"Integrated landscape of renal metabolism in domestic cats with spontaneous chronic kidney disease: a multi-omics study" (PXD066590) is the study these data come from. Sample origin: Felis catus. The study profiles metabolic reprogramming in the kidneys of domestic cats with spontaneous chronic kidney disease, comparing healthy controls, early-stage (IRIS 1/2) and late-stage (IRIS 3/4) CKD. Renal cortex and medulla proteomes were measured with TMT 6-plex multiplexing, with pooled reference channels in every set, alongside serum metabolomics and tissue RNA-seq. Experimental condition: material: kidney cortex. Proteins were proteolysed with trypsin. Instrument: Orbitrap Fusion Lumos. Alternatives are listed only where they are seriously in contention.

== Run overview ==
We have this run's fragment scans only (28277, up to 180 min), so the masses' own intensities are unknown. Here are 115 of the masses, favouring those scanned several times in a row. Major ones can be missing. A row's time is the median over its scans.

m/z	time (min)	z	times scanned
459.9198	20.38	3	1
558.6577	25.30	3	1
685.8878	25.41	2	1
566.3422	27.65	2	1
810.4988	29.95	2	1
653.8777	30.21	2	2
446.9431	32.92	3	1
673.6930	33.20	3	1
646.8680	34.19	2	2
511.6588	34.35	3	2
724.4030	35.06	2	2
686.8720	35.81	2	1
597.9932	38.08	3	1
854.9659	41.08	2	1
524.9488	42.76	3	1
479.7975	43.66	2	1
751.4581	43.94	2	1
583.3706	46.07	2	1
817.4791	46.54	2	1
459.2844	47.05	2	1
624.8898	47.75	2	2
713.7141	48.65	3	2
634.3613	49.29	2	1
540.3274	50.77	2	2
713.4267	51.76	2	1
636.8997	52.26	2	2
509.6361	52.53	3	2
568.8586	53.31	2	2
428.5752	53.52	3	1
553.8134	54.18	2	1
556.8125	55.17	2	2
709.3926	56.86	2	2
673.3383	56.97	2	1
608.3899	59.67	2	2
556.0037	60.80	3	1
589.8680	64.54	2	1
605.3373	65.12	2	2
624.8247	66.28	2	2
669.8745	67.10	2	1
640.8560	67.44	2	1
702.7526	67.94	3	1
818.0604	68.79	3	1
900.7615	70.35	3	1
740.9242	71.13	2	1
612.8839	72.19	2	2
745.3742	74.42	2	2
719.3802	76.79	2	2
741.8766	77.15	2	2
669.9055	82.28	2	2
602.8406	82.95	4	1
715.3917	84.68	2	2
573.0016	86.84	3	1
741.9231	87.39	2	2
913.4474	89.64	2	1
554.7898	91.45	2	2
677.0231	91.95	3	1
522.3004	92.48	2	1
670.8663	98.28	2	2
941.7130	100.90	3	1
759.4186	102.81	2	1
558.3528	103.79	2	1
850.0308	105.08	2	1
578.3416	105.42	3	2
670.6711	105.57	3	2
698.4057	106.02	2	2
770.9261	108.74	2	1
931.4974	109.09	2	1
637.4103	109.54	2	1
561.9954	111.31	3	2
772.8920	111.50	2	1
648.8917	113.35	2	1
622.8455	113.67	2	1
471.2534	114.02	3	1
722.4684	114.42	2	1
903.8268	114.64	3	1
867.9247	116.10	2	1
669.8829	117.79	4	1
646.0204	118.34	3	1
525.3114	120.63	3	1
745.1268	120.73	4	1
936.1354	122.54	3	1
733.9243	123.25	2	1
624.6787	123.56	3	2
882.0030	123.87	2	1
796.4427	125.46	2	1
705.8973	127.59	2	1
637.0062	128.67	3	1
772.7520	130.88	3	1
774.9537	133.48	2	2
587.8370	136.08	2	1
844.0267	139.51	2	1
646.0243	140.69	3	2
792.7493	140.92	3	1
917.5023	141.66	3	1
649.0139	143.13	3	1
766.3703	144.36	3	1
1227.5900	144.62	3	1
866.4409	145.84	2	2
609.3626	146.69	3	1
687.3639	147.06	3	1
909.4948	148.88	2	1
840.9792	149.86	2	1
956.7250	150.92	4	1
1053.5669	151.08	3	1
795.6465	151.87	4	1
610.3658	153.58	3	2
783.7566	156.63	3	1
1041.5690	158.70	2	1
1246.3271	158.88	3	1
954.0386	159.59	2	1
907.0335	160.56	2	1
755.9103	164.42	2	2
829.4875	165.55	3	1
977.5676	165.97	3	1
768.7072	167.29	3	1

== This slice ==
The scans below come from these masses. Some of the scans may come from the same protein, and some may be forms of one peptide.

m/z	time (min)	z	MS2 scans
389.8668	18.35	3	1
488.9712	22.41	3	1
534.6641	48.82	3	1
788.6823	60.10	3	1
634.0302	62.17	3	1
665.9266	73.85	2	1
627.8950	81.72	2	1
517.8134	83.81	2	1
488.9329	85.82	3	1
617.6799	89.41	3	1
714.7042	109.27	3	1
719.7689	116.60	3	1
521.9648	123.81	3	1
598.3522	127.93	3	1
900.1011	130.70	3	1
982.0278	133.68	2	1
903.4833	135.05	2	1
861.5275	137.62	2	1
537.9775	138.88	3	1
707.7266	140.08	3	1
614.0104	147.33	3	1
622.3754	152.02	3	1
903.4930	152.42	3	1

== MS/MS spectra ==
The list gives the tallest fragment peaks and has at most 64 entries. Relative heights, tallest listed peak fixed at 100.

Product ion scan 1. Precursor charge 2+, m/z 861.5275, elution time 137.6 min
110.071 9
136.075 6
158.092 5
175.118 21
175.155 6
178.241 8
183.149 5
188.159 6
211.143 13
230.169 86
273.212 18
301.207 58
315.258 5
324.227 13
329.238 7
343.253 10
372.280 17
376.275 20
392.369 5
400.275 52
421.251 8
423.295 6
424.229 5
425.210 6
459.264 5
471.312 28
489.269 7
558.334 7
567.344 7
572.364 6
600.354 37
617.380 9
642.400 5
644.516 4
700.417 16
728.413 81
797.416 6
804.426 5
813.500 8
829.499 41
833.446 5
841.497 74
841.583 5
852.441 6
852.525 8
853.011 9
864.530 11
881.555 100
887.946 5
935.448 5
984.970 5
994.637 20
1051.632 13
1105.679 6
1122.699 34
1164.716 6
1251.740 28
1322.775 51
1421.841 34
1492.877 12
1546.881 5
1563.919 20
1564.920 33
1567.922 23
Identified fragments:
175.118 → y1
459.264 → y4
558.334 → y5
881.555 → y8
994.637 → y9
1122.699 → y10
1251.740 → y11
1322.775 → y12
1421.841 → y13
301.207 → b1
400.275 → b2
471.312 → b3
600.354 → b4
728.413 → b5
841.497 → b6
1051.632 → b8
1164.716 → b9
158.092 → y1-NH3
864.530 → y8-NH3
1105.679 → y10-NH3
273.212 → a1
372.280 → a2
700.417 → a5
813.500 → a6
852.525 → parent-H2O++
853.011 → parent-NH3++
183.149 → internal IP-CO
211.143 → internal IP
324.227 → internal IPL
423.295 → internal PLLV
230.169 → intact tag
Putative peptide: (+229.16)-AVAEQIPLLVQGVR (confidence 99%)

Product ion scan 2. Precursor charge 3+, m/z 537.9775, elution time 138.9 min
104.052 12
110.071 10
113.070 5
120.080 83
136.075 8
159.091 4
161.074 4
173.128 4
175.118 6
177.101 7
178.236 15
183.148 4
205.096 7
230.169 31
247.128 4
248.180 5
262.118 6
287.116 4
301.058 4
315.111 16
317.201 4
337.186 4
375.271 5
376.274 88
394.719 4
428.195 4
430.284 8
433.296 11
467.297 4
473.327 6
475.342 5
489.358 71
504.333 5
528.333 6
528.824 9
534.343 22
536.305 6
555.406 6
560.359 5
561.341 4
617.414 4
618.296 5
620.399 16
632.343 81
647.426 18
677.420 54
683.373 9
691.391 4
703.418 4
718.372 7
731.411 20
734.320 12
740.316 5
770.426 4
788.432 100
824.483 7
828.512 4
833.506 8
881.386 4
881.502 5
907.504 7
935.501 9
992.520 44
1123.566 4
Identified fragments:
376.274 → y1
489.358 → y2
620.399 → y3
677.420 → y4
824.483 → y5
881.502 → y6
317.201 → b1
430.284 → b2
632.343 → b4
731.411 → b5
788.432 → b6
935.501 → b7
992.520 → b8
1123.566 → b9
770.426 → b6-H2O
703.418 → a5
907.504 → a7
177.101 → internal GF-CO
205.096 → internal GF
262.118 → internal GFG
104.052 → imm M
120.080 → imm F
230.169 → intact tag
Putative peptide: (+229.16)-SISDVGFGMLK(+229.16) (confidence 99%)

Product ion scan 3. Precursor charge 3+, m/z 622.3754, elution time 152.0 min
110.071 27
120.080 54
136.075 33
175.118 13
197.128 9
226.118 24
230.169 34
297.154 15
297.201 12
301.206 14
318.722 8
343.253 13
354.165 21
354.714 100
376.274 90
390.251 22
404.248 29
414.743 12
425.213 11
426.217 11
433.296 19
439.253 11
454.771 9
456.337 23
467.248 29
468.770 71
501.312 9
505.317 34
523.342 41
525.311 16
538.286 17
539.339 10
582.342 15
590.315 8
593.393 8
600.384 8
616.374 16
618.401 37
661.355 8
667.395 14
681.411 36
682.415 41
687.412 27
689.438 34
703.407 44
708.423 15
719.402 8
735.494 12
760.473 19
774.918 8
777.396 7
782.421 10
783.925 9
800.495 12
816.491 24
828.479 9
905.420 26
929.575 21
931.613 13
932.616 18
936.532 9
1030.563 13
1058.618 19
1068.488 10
Identified fragments:
175.118 → y1
616.374 → y6
703.407 → y7
816.491 → y8
929.575 → y9
1058.618 → y10
343.253 → b1
456.337 → b2
593.393 → b3
297.201 → b3++
708.423 → b4
354.714 → b4++
404.248 → b5++
936.532 → b6
468.770 → b6++
525.311 → b7++
110.071 → imm H
230.169 → intact tag
Putative peptide: (+229.16)-ILHDVELLSSLAVAR (confidence 99%)

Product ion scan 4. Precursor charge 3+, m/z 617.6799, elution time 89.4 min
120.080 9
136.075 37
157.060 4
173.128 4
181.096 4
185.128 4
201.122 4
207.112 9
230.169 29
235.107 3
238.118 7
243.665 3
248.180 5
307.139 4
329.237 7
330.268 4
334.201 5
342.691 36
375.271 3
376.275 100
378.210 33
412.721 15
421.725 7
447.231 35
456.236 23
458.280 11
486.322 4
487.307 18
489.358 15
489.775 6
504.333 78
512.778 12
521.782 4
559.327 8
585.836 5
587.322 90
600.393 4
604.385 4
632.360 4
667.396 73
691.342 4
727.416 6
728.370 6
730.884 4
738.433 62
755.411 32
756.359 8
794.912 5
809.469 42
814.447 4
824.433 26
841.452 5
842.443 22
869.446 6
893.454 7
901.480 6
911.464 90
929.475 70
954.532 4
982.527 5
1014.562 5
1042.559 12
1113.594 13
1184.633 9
Identified fragments:
376.275 → y1
504.333 → y2
667.396 → y3
334.201 → y3++
738.433 → y4
809.469 → y5
329.237 → b1
458.280 → b2
587.322 → b3
755.411 → b5
842.443 → b6
929.475 → b7
1042.559 → b8
1113.594 → b9
1184.633 → b10
486.322 → y2-H2O
487.307 → y2-NH3
824.433 → b6-H2O
911.464 → b7-H2O
559.327 → a3
727.416 → a5
814.447 → a6
901.480 → a7
1014.562 → a8
173.128 → internal SL-CO
185.128 → internal LA
201.122 → internal SL
207.112 → internal AY-CO
235.107 → internal AY
136.075 → imm Y
230.169 → intact tag
Putative peptide: (+229.16)-VEEPASSLAAYQK(+229.16) (confidence 99%)

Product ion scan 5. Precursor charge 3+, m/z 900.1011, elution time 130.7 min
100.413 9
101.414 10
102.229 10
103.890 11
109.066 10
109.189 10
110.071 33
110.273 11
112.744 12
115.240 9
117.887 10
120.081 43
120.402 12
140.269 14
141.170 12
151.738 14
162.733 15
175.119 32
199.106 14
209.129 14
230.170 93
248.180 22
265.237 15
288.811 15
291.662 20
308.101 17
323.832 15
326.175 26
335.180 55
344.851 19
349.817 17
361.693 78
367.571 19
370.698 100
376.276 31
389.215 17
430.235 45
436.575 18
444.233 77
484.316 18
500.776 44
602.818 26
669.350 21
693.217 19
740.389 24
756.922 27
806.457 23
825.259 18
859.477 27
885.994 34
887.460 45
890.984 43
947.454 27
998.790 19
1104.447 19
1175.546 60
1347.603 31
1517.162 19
Identified fragments:
175.119 → y1
389.215 → y3
947.454 → y8
1175.546 → y12
1347.603 → y14
291.662 → b3++
669.350 → b4
335.180 → b4++
740.389 → b5
370.698 → b5++
887.460 → b6
444.233 → b6++
500.776 → b7++
602.818 → b9++
326.175 → b4-H2O++
361.693 → b5-H2O++
199.106 → internal PT
110.071 → imm H
120.081 → imm F
230.170 → intact tag
Putative peptide: (+229.16)-TNHSAFLFGFGDGGGGPTQTMVDR (confidence 90%)

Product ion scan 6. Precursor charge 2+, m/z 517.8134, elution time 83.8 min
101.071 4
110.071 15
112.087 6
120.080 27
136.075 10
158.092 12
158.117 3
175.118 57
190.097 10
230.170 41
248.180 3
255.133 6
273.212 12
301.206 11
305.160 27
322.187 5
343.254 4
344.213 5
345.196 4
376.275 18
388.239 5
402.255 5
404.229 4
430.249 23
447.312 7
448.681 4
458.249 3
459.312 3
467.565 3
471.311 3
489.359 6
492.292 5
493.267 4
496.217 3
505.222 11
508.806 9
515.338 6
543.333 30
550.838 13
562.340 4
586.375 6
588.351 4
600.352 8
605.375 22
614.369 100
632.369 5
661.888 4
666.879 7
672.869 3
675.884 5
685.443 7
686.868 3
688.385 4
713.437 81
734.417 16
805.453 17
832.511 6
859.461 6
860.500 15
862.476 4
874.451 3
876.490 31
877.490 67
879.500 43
Identified fragments:
175.118 → y1
322.187 → y2
492.292 → y4
605.375 → y5
734.417 → y6
301.206 → b1
430.249 → b2
543.333 → b3
614.369 → b4
713.437 → b5
860.500 → b6
158.092 → y1-NH3
305.160 → y2-NH3
404.229 → y3-NH3
588.351 → y5-NH3
273.212 → a1
402.255 → a2
515.338 → a3
586.375 → a4
685.443 → a5
832.511 → a6
508.806 → parent-H2O++
112.087 → imm R-NH3
120.080 → imm F
230.170 → intact tag
Putative peptide: (+229.16)-AELAVFR (confidence 99%)

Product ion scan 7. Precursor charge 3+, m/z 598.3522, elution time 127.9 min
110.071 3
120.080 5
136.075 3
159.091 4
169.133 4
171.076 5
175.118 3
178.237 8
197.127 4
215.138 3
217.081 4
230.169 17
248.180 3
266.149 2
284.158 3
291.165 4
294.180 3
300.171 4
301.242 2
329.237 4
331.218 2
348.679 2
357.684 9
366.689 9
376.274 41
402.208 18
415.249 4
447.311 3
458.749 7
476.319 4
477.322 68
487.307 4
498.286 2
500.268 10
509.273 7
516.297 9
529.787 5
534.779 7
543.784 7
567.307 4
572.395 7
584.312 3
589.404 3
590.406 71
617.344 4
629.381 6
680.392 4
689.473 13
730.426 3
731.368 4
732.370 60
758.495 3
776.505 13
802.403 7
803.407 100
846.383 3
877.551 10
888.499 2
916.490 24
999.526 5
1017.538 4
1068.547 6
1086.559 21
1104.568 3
Identified fragments:
376.274 → y1
477.322 → y2
590.406 → y3
689.473 → y4
776.505 → y5
877.551 → y6
415.249 → b2
516.297 → b3
617.344 → b4
732.370 → b5
803.407 → b6
916.490 → b7
1017.538 → b8
1104.568 → b9
572.395 → y3-H2O
758.495 → y5-H2O
487.307 → y7-NH3++
498.286 → b3-H2O
999.526 → b8-H2O
1086.559 → b9-H2O
888.499 → a7
197.127 → internal LT-H2O
215.138 → internal LT
217.081 → internal TD
230.169 → intact tag
Putative peptide: (+229.16)-NATTDALTSVLTK(+229.16) (confidence 99%)

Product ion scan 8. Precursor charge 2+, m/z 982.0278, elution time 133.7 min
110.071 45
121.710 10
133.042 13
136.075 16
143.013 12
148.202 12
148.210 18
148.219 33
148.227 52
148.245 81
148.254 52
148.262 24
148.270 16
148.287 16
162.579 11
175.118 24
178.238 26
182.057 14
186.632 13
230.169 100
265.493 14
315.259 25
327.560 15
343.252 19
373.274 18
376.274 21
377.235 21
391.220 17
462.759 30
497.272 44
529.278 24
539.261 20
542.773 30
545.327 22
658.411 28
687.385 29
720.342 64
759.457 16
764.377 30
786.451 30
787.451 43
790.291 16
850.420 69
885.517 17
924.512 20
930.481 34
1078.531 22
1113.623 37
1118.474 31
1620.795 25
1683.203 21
Identified fragments:
175.118 → y1
850.420 → y7
1078.531 → y9
1620.795 → y14
343.252 → b1
687.385 → b4
786.451 → b5
885.517 → b6
1113.623 → b8
315.259 → a1
133.042 → imm C(cam)
136.075 → imm Y
230.169 → intact tag
Putative peptide: (+229.16)-LSQEVVLDVGC(+57.02)PYVR (confidence 90%)

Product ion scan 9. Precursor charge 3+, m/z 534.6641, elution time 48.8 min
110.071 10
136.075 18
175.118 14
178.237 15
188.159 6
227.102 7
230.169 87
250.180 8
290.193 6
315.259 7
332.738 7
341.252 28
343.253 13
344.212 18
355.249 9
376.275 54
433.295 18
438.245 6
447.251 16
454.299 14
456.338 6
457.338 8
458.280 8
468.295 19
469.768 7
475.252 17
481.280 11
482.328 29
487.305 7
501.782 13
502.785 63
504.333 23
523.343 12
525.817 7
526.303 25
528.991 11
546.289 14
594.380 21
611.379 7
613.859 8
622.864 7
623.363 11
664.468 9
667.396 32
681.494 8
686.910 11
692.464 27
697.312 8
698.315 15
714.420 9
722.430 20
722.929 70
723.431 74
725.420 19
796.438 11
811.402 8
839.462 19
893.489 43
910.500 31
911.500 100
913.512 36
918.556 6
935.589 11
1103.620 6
Identified fragments:
376.275 → y1
504.333 → y2
667.396 → y3
796.438 → y4
893.489 → y5
447.251 → y5++
1103.620 → y7
343.253 → b1
250.180 → b2++
355.249 → b4++
935.589 → b6
468.295 → b6++
613.859 → b8++
487.305 → y2-NH3
438.245 → y5-H2O++
482.328 → b2-NH3
290.193 → b3-NH3++
692.464 → b4-NH3
918.556 → b6-NH3
315.259 → a1
528.991 → parent-NH3+++
136.075 → imm Y
230.169 → intact tag
Putative peptide: (+229.16)-IRPIPEYQK(+229.16) (confidence 99%)

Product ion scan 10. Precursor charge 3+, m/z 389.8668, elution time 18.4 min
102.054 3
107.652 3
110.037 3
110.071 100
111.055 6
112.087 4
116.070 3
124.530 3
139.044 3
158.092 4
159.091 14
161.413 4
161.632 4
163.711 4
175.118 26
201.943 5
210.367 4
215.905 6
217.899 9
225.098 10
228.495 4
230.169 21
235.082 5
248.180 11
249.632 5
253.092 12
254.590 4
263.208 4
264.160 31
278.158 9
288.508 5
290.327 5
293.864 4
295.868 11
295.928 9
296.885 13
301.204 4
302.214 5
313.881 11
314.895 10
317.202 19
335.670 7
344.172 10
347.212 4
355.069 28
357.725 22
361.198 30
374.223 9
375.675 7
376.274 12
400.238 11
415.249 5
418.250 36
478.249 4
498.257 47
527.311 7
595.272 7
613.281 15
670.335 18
Identified fragments:
175.118 → y1
361.198 → y2
498.257 → y3
249.632 → y3++
613.281 → y4
375.675 → y5++
317.202 → b1
418.250 → b2
278.158 → b3++
670.335 → b4
335.670 → b4++
158.092 → y1-NH3
344.172 → y2-NH3
595.272 → y4-H2O
400.238 → b2-H2O
527.311 → a3
225.098 → internal HD-CO
253.092 → internal HD
110.071 → imm H
112.087 → imm R-NH3
159.091 → imm W
230.169 → intact tag
Putative peptide: (+229.16)-STHDHWR (confidence 99%)

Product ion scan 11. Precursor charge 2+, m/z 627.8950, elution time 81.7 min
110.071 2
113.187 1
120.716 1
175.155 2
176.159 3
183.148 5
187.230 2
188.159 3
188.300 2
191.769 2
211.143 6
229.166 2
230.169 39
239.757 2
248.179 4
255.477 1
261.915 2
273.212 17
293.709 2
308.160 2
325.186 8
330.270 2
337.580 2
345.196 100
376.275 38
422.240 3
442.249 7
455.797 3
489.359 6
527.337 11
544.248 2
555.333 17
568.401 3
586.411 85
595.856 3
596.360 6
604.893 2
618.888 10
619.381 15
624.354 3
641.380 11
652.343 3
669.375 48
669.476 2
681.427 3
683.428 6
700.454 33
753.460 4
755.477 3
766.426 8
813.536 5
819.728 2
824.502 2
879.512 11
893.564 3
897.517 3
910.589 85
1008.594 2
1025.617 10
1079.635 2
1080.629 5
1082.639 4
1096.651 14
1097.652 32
Identified fragments:
376.275 → y1
489.359 → y2
586.411 → y3
700.454 → y4
813.536 → y5
910.589 → y6
455.797 → y6++
345.196 → b1
442.249 → b2
555.333 → b3
669.375 → b4
766.426 → b5
879.512 → b6
568.401 → y3-H2O
683.428 → y4-NH3
893.564 → y6-NH3
652.343 → b4-NH3
527.337 → a3
641.380 → a4
618.888 → parent-H2O++
619.381 → parent-NH3++
183.148 → internal PL-CO
211.143 → internal PL
325.186 → internal PLN
422.240 → internal PLNP
230.169 → intact tag
Putative peptide: (+229.16)-DPLNPIK(+229.16) (confidence 99%)

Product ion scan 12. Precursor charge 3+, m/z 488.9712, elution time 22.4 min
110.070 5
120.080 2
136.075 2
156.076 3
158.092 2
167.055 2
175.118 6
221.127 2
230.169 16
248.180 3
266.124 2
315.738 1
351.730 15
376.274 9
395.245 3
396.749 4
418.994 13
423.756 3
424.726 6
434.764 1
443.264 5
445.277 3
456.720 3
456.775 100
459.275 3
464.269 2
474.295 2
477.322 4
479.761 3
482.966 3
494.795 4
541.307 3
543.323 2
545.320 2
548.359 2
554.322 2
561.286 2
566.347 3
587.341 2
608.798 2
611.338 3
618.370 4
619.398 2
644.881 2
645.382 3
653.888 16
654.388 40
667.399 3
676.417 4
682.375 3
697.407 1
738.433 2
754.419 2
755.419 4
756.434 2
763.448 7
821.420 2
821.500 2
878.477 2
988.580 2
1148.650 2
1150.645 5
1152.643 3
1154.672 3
Identified fragments:
376.274 → y1
477.322 → y2
548.359 → y3
619.398 → y4
676.417 → y5
763.448 → y6
878.477 → y7
351.730 → b2++
395.245 → b3++
423.756 → b4++
459.275 → b5++
988.580 → b6
494.795 → b6++
545.320 → b7++
482.966 → parent-H2O+++
230.169 → intact tag
Putative peptide: (+229.16)-K(+229.16)DSGAATK(+229.16) (confidence 99%)

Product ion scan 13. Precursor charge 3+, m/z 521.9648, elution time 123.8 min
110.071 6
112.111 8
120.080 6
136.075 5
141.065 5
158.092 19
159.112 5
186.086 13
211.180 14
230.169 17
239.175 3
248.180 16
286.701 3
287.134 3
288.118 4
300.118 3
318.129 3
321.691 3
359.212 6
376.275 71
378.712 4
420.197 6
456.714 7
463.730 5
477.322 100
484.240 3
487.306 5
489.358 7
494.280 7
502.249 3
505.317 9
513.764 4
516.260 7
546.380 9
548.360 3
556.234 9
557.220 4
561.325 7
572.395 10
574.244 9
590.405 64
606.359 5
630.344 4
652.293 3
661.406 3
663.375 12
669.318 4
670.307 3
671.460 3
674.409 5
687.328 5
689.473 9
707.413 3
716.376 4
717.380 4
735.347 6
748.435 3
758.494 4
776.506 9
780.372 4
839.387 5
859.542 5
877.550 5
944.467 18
Against scan 7, this peptide measures about 229.16 Da lighter. Recurring here: scan 7's y1, y2, y3, y4, y5 and y6. Shifted by that mass: that scan's b2 to 186.086, b3 to 287.134, b6 to 574.244, b7 to 687.328.
Identified fragments:
376.275 → y1
477.322 → y2
590.405 → y3
689.473 → y4
776.506 → y5
877.550 → y6
186.086 → b2
287.134 → b3
574.244 → b6
687.328 → b7
572.395 → y3-H2O
286.701 → y3-H2O++
671.460 → y4-H2O
758.494 → y5-H2O
859.542 → y6-H2O
487.306 → y7-NH3++
556.234 → b6-H2O
557.220 → b6-NH3
669.318 → b7-H2O
670.307 → b7-NH3
158.092 → a2
288.118 → internal TDA
300.118 → internal TTD-H2O
318.129 → internal TTD
230.169 → intact tag
Putative peptide: NATTDALTSVLTK(+229.16) (confidence 99%)

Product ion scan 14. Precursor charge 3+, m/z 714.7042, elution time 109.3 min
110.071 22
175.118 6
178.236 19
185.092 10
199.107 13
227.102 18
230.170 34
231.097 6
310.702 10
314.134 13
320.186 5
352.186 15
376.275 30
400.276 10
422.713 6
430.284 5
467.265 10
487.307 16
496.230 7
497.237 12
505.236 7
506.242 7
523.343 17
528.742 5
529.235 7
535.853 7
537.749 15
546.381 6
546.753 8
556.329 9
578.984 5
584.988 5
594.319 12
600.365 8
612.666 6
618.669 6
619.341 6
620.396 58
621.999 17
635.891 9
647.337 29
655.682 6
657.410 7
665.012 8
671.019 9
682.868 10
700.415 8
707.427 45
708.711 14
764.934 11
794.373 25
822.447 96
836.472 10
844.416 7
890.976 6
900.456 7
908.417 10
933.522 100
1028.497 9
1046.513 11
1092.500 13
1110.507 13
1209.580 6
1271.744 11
Identified fragments:
376.275 → y1
523.343 → y2
620.396 → y3
310.702 → y3++
707.427 → y4
836.472 → y5
933.522 → y6
467.265 → y6++
400.276 → b2
487.307 → b3
647.337 → b4
794.373 → b5
908.417 → b6
1110.507 → b8
1209.580 → b9
844.416 → b6-CH4SO
1046.513 → b8-CH4SO
1092.500 → b8-H2O
619.341 → a4
185.092 → internal SP
199.107 → internal PE-CO
227.102 → internal PE
314.134 → internal PES
230.170 → intact tag
Putative peptide: (+229.16)-GISC(+57.02)M(+15.99)NTTVPESPFK(+229.16) (confidence 99%)

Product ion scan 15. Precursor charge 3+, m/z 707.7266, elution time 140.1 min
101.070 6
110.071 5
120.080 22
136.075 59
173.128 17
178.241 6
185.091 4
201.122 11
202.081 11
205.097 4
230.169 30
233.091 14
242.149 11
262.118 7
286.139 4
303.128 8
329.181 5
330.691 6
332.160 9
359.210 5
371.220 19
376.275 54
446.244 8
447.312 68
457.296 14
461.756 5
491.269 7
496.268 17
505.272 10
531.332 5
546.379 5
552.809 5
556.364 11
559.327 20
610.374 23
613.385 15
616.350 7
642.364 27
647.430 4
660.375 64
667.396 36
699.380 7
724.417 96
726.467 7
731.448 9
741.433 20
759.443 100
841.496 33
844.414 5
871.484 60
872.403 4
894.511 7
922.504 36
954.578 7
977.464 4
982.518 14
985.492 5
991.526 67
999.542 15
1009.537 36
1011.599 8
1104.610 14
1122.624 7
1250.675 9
Identified fragments:
376.275 → y1
447.312 → y2
610.374 → y3
667.396 → y4
724.417 → y5
871.484 → y6
999.542 → y7
359.210 → b1
446.244 → b2
559.327 → b3
660.375 → b4
759.443 → b5
922.504 → b6
1009.537 → b7
1122.624 → b8
1250.675 → b9
982.518 → y7-NH3
642.364 → b4-H2O
741.433 → b5-H2O
991.526 → b7-H2O
1104.610 → b8-H2O
531.332 → a3
731.448 → a5
894.511 → a6
173.128 → internal SI-CO
201.122 → internal SI
205.097 → internal FG
242.149 → internal LQ
262.118 → internal FGG
329.181 → internal SLQ
101.070 → imm Q
120.080 → imm F
136.075 → imm Y
230.169 → intact tag
Putative peptide: (+229.16)-ESITVYSLQFGGYAK(+229.16) (confidence 99%)

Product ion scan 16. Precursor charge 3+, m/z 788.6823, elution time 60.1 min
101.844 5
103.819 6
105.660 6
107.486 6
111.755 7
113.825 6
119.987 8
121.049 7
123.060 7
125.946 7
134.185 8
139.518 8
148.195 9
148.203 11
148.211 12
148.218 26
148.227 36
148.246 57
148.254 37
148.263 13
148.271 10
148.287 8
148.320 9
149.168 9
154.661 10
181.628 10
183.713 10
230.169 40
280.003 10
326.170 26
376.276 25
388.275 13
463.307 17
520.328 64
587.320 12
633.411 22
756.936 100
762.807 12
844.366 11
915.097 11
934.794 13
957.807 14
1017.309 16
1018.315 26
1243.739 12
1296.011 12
Identified fragments: none made
Putative peptide: no peptide assigned

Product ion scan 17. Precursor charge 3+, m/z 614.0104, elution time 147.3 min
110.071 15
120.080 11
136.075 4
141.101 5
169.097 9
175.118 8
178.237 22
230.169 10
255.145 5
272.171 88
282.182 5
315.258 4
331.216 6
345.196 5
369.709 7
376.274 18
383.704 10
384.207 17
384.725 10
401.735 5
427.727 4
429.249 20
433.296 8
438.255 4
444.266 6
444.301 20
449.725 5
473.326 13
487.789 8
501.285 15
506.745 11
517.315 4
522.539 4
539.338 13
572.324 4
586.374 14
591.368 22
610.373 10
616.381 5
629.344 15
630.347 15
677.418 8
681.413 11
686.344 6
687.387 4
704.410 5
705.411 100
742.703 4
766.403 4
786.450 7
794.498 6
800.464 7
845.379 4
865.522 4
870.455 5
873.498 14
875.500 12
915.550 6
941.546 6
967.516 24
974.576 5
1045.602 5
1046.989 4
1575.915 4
Identified fragments:
175.118 → y1
272.171 → y2
686.344 → y6
967.516 → y9
331.216 → b1
444.301 → b2
591.368 → b3
705.411 → b4
873.498 → b6
255.145 → y2-NH3
677.418 → a4
141.101 → internal PA-CO
169.097 → internal PA
282.182 → internal PAI
120.080 → imm F
230.169 → intact tag
Putative peptide: (+229.16)-TLFNPAPAIADLDPR (confidence 99%)
Looks chimeric with: (+229.16)-STVVSTAVALAAYK(+229.16) (3+, m/z 613.70): y1 376.274, b3 517.315, y2 539.338, y3 610.373, b4 616.381, y4 681.413, y5 794.498, b7 875.500, b9 1045.602

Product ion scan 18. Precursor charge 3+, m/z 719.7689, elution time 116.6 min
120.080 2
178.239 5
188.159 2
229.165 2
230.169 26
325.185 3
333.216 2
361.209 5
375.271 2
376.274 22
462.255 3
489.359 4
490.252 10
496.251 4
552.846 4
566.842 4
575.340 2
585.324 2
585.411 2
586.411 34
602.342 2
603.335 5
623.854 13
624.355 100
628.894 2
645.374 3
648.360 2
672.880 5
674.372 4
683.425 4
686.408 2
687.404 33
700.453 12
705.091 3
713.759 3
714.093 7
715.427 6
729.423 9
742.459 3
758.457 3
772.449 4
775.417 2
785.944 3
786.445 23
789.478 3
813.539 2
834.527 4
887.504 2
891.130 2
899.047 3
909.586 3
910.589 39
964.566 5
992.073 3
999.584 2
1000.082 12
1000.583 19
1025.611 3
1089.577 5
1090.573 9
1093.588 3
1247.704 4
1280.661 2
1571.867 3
Against scan 11, this peptide measures about 902.51 Da heavier. The peaks in common include that scan's y1, y2, y3, y4, y5 and y6. Shifted by that mass: scan 11's b1 to 1247.704 (b7 here), b4 to 1571.867 (b10 here).
Identified fragments:
376.274 → y1
489.359 → y2
586.411 → y3
700.453 → y4
813.539 → y5
910.589 → y6
1025.611 → y7
742.459 → y9++
834.527 → y11++
899.047 → y12++
361.209 → b1
490.252 → b2
603.335 → b3
674.372 → b4
775.417 → b5
566.842 → b6++
1247.704 → b7
624.355 → b7++
672.880 → b8++
729.423 → b9++
1571.867 → b10
786.445 → b10++
683.425 → y4-NH3
585.324 → b3-H2O
333.216 → a1
462.255 → a2
575.340 → a3
713.759 → parent-H2O+++
714.093 → parent-NH3+++
325.185 → internal PLN
645.374 → internal ATK(+229.16)D
230.169 → intact tag
Putative peptide: (+229.16)-MEIATK(+229.16)DPLNPIK(+229.16) (confidence 99%)

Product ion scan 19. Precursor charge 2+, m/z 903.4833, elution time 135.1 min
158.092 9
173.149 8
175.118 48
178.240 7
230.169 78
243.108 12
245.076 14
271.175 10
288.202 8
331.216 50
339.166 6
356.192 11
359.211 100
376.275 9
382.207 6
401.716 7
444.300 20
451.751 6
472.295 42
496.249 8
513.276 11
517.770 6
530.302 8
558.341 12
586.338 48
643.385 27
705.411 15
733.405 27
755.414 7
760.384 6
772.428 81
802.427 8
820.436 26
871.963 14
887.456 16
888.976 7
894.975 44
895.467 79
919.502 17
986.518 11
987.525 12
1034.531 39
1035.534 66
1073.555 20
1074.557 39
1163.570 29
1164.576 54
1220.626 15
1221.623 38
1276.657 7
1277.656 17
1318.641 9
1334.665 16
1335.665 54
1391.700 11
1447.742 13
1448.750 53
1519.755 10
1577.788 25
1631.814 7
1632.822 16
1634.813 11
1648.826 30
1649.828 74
Identified fragments:
175.118 → y1
288.202 → y2
530.302 → y4
643.385 → y5
772.428 → y6
887.456 → y7
986.518 → y8
1073.555 → y9
1220.626 → y10
1334.665 → y11
1447.742 → y12
359.211 → b1
472.295 → b2
586.338 → b3
733.405 → b4
820.436 → b5
919.502 → b6
1034.531 → b7
1163.570 → b8
1276.657 → b9
158.092 → y1-NH3
271.175 → y2-NH3
513.276 → y4-NH3
802.427 → b5-H2O
331.216 → a1
444.300 → a2
558.341 → a3
705.411 → a4
243.108 → internal NQ
245.076 → internal DE
356.192 → internal INQ
230.169 → intact tag
987.525 → y8 M+1
Putative peptide: (+229.16)-ELNFSVDEINQIR (confidence 99%)

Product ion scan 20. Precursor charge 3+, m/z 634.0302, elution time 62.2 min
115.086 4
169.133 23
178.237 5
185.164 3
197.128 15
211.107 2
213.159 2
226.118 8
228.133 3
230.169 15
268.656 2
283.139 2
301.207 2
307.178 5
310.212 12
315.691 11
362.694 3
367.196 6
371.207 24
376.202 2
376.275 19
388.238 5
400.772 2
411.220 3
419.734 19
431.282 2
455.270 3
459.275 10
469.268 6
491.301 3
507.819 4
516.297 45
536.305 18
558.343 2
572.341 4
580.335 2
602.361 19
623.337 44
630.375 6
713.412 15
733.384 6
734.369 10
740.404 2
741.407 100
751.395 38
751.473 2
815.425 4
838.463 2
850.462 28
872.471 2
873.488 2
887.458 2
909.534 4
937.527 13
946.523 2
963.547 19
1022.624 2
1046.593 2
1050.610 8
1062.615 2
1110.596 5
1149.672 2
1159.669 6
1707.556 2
Identified fragments:
376.275 → y1
536.305 → y2
268.656 → y2++
623.337 → y3
751.395 → y4
376.202 → y4++
850.462 → y5
963.547 → y6
1062.615 → y7
1159.669 → y8
580.335 → y8++
301.207 → b1
388.238 → b2
459.275 → b3
516.297 → b4
741.407 → b6
838.463 → b7
937.527 → b8
1050.610 → b9
1149.672 → b10
733.384 → y4-H2O
734.369 → y4-NH3
367.196 → y4-H2O++
946.523 → y6-NH3
431.282 → a3
713.412 → a6
909.534 → a8
169.133 → internal PV-CO
185.164 → internal VL-CO
197.128 → internal PV
213.159 → internal VL
226.118 → internal PQ
228.133 → internal VQ
283.139 → internal GPQ
310.212 → internal PVL
230.169 → intact tag
Putative peptide: (+229.16)-ASAGPQPVLVQSC(+57.02)K(+229.16) (confidence 99%)

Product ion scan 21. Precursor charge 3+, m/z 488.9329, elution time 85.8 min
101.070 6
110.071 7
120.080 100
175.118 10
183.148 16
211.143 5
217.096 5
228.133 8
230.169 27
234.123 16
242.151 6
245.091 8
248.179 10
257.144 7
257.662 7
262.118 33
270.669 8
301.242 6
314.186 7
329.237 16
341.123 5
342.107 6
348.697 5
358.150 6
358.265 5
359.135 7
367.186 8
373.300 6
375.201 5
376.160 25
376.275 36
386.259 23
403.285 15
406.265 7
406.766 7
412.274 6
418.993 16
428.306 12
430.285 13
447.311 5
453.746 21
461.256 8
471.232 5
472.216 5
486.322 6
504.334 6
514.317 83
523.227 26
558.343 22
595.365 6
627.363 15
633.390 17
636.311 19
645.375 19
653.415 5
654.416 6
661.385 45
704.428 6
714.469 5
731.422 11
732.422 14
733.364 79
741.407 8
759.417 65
Identified fragments:
175.118 → y1
523.227 → y4
262.118 → y4++
636.311 → y5
733.364 → y6
367.186 → y6++
386.259 → b2
514.317 → b3
661.385 → b4
732.422 → b5
358.265 → a2
486.322 → a3
633.390 → a4
704.428 → a5
183.148 → internal PL-CO
211.143 → internal PL
228.133 → internal VQ
375.201 → internal VQF
101.070 → imm Q
120.080 → imm F
230.169 → intact tag
Putative peptide: (+229.16)-GVQFAPLSTC(+57.02)R (confidence 98%)

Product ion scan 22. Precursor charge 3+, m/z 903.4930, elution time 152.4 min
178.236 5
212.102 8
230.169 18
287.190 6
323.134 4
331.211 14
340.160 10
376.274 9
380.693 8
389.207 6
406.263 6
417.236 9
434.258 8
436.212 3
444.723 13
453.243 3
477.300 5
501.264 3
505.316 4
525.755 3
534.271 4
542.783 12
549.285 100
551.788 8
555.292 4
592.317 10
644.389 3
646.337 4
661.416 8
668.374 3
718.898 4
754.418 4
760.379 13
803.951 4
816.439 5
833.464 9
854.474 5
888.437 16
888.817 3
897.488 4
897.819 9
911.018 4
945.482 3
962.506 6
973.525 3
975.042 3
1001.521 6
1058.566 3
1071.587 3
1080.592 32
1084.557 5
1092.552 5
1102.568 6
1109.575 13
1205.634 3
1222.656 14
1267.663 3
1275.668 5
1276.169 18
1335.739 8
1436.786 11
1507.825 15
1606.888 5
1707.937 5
Identified fragments:
376.274 → y1
505.316 → y2
661.416 → y3
331.211 → y3++
833.464 → y5
417.236 → y5++
962.506 → y6
1109.575 → y7
555.292 → y7++
1222.656 → y8
1335.739 → y9
668.374 → y9++
1436.786 → y10
718.898 → y10++
1507.825 → y11
754.418 → y11++
1606.888 → y12
803.951 → y12++
1707.937 → y13
854.474 → y13++
911.018 → y14++
975.042 → y15++
1080.592 → y17++
287.190 → b1
434.258 → b2
549.285 → b3
646.337 → b4
760.379 → b5
888.437 → b6
1001.521 → b7
1102.568 → b8
644.389 → y3-NH3
816.439 → y5-NH3
945.482 → y6-NH3
1092.552 → y7-NH3
1205.634 → y8-NH3
1071.587 → y17-H2O++
1084.557 → b8-H2O
406.263 → a2
973.525 → a7
897.488 → parent-H2O+++
897.819 → parent-NH3+++
212.102 → internal PN
340.160 → internal PNQ
453.243 → internal PNQL
230.169 → intact tag
Putative peptide: (+229.16)-GFDPNQLTVATLLFEGDREK(+229.16) (confidence 99%)

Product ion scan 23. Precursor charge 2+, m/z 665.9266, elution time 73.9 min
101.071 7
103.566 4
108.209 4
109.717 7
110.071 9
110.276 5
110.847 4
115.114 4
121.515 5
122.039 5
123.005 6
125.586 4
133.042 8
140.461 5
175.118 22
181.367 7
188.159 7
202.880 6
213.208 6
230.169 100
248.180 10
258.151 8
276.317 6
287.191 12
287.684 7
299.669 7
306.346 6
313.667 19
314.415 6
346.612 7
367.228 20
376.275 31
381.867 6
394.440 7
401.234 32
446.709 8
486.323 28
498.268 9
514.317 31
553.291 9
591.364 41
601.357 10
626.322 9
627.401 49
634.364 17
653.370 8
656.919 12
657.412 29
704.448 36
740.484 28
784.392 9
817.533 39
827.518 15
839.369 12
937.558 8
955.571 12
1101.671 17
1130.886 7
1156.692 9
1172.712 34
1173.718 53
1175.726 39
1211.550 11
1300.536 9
Identified fragments:
376.275 → y1
591.364 → y3
704.448 → y4
817.533 → y5
287.191 → b1
401.234 → b2
514.317 → b3
627.401 → b4
740.484 → b5
827.518 → b6
955.571 → b7
937.558 → b7-H2O
486.323 → a3
656.919 → parent-H2O++
657.412 → parent-NH3++
101.071 → imm Q
230.169 → intact tag
Putative peptide: (+229.16)-GNILLSQK(+229.16) (confidence 99%)

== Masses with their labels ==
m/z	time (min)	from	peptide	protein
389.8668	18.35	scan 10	(+229.16)-STHDHWR	PPA1
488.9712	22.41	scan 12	(+229.16)-K(+229.16)DSGAATK(+229.16)	LMF2
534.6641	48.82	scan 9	(+229.16)-IRPIPEYQK(+229.16)	AGPS
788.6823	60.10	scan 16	unknown	-
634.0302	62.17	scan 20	(+229.16)-ASAGPQPVLVQSC(+57.02)K(+229.16)	TLN1
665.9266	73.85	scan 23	(+229.16)-GNILLSQK(+229.16)	HSD17B4
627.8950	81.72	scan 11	(+229.16)-DPLNPIK(+229.16)	PPA1
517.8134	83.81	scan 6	(+229.16)-AELAVFR	MAN2C1
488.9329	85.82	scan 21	(+229.16)-GVQFAPLSTC(+57.02)R	AGPS
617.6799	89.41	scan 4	(+229.16)-VEEPASSLAAYQK(+229.16)	ANK3
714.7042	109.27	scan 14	(+229.16)-GISC(+57.02)M(+15.99)NTTVPESPFK(+229.16)	PPA1
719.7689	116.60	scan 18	(+229.16)-MEIATK(+229.16)DPLNPIK(+229.16)	PPA1
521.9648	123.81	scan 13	NATTDALTSVLTK(+229.16)	ANK3
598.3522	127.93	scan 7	(+229.16)-NATTDALTSVLTK(+229.16)	ANK3
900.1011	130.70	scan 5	(+229.16)-TNHSAFLFGFGDGGGGPTQTMVDR	MAN2C1
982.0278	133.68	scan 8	(+229.16)-LSQEVVLDVGC(+57.02)PYVR	MAN2C1
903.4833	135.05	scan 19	(+229.16)-ELNFSVDEINQIR	ANK3
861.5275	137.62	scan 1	(+229.16)-AVAEQIPLLVQGVR	TLN1
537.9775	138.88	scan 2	(+229.16)-SISDVGFGMLK(+229.16)	AGPS
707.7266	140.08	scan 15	(+229.16)-ESITVYSLQFGGYAK(+229.16)	HEBP1
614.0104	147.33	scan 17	(+229.16)-TLFNPAPAIADLDPR	RBKS
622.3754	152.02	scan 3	(+229.16)-ILHDVELLSSLAVAR	MAN2C1
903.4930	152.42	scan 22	(+229.16)-GFDPNQLTVATLLFEGDREK(+229.16)	AGPS

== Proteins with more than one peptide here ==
- Scans 1 and 20: 2 peptides of Talin 1 (TLN1, A0ABI7X3T2). These scans cover residues 944-971 of its 2541 residues.
- Scans 2, 9, 21 and 22: 4 peptides of Alkylglycerone-phosphate synthase (AGPS, A0ABI7ZJI6). These scans cover residues 438-446, 514-533, 613-623 and 687-697 of its 715 residues.
- Scans 3, 5, 6 and 8: 4 peptides of Glycoside hydrolase family 38 central domain-containing protein (MAN2C1, A0ABI7ZX74). These scans cover residues 175-181, 451-474, 538-552 and 780-794 of its 1095 residues.
- Scans 4, 7, 13 and 19: 3 peptides of Ankyrin 3 (ANK3, A0ABI7YPN3). These scans cover residues 4120-4132, 4157-4169 and 4406-4418 of its 4491 residues.
- Scans 10, 11, 14 and 18: 4 peptides of inorganic diphosphatase (PPA1, A0ABI7YW96). These scans cover residues 58-70, 222-228 and 239-253 of its 289 residues.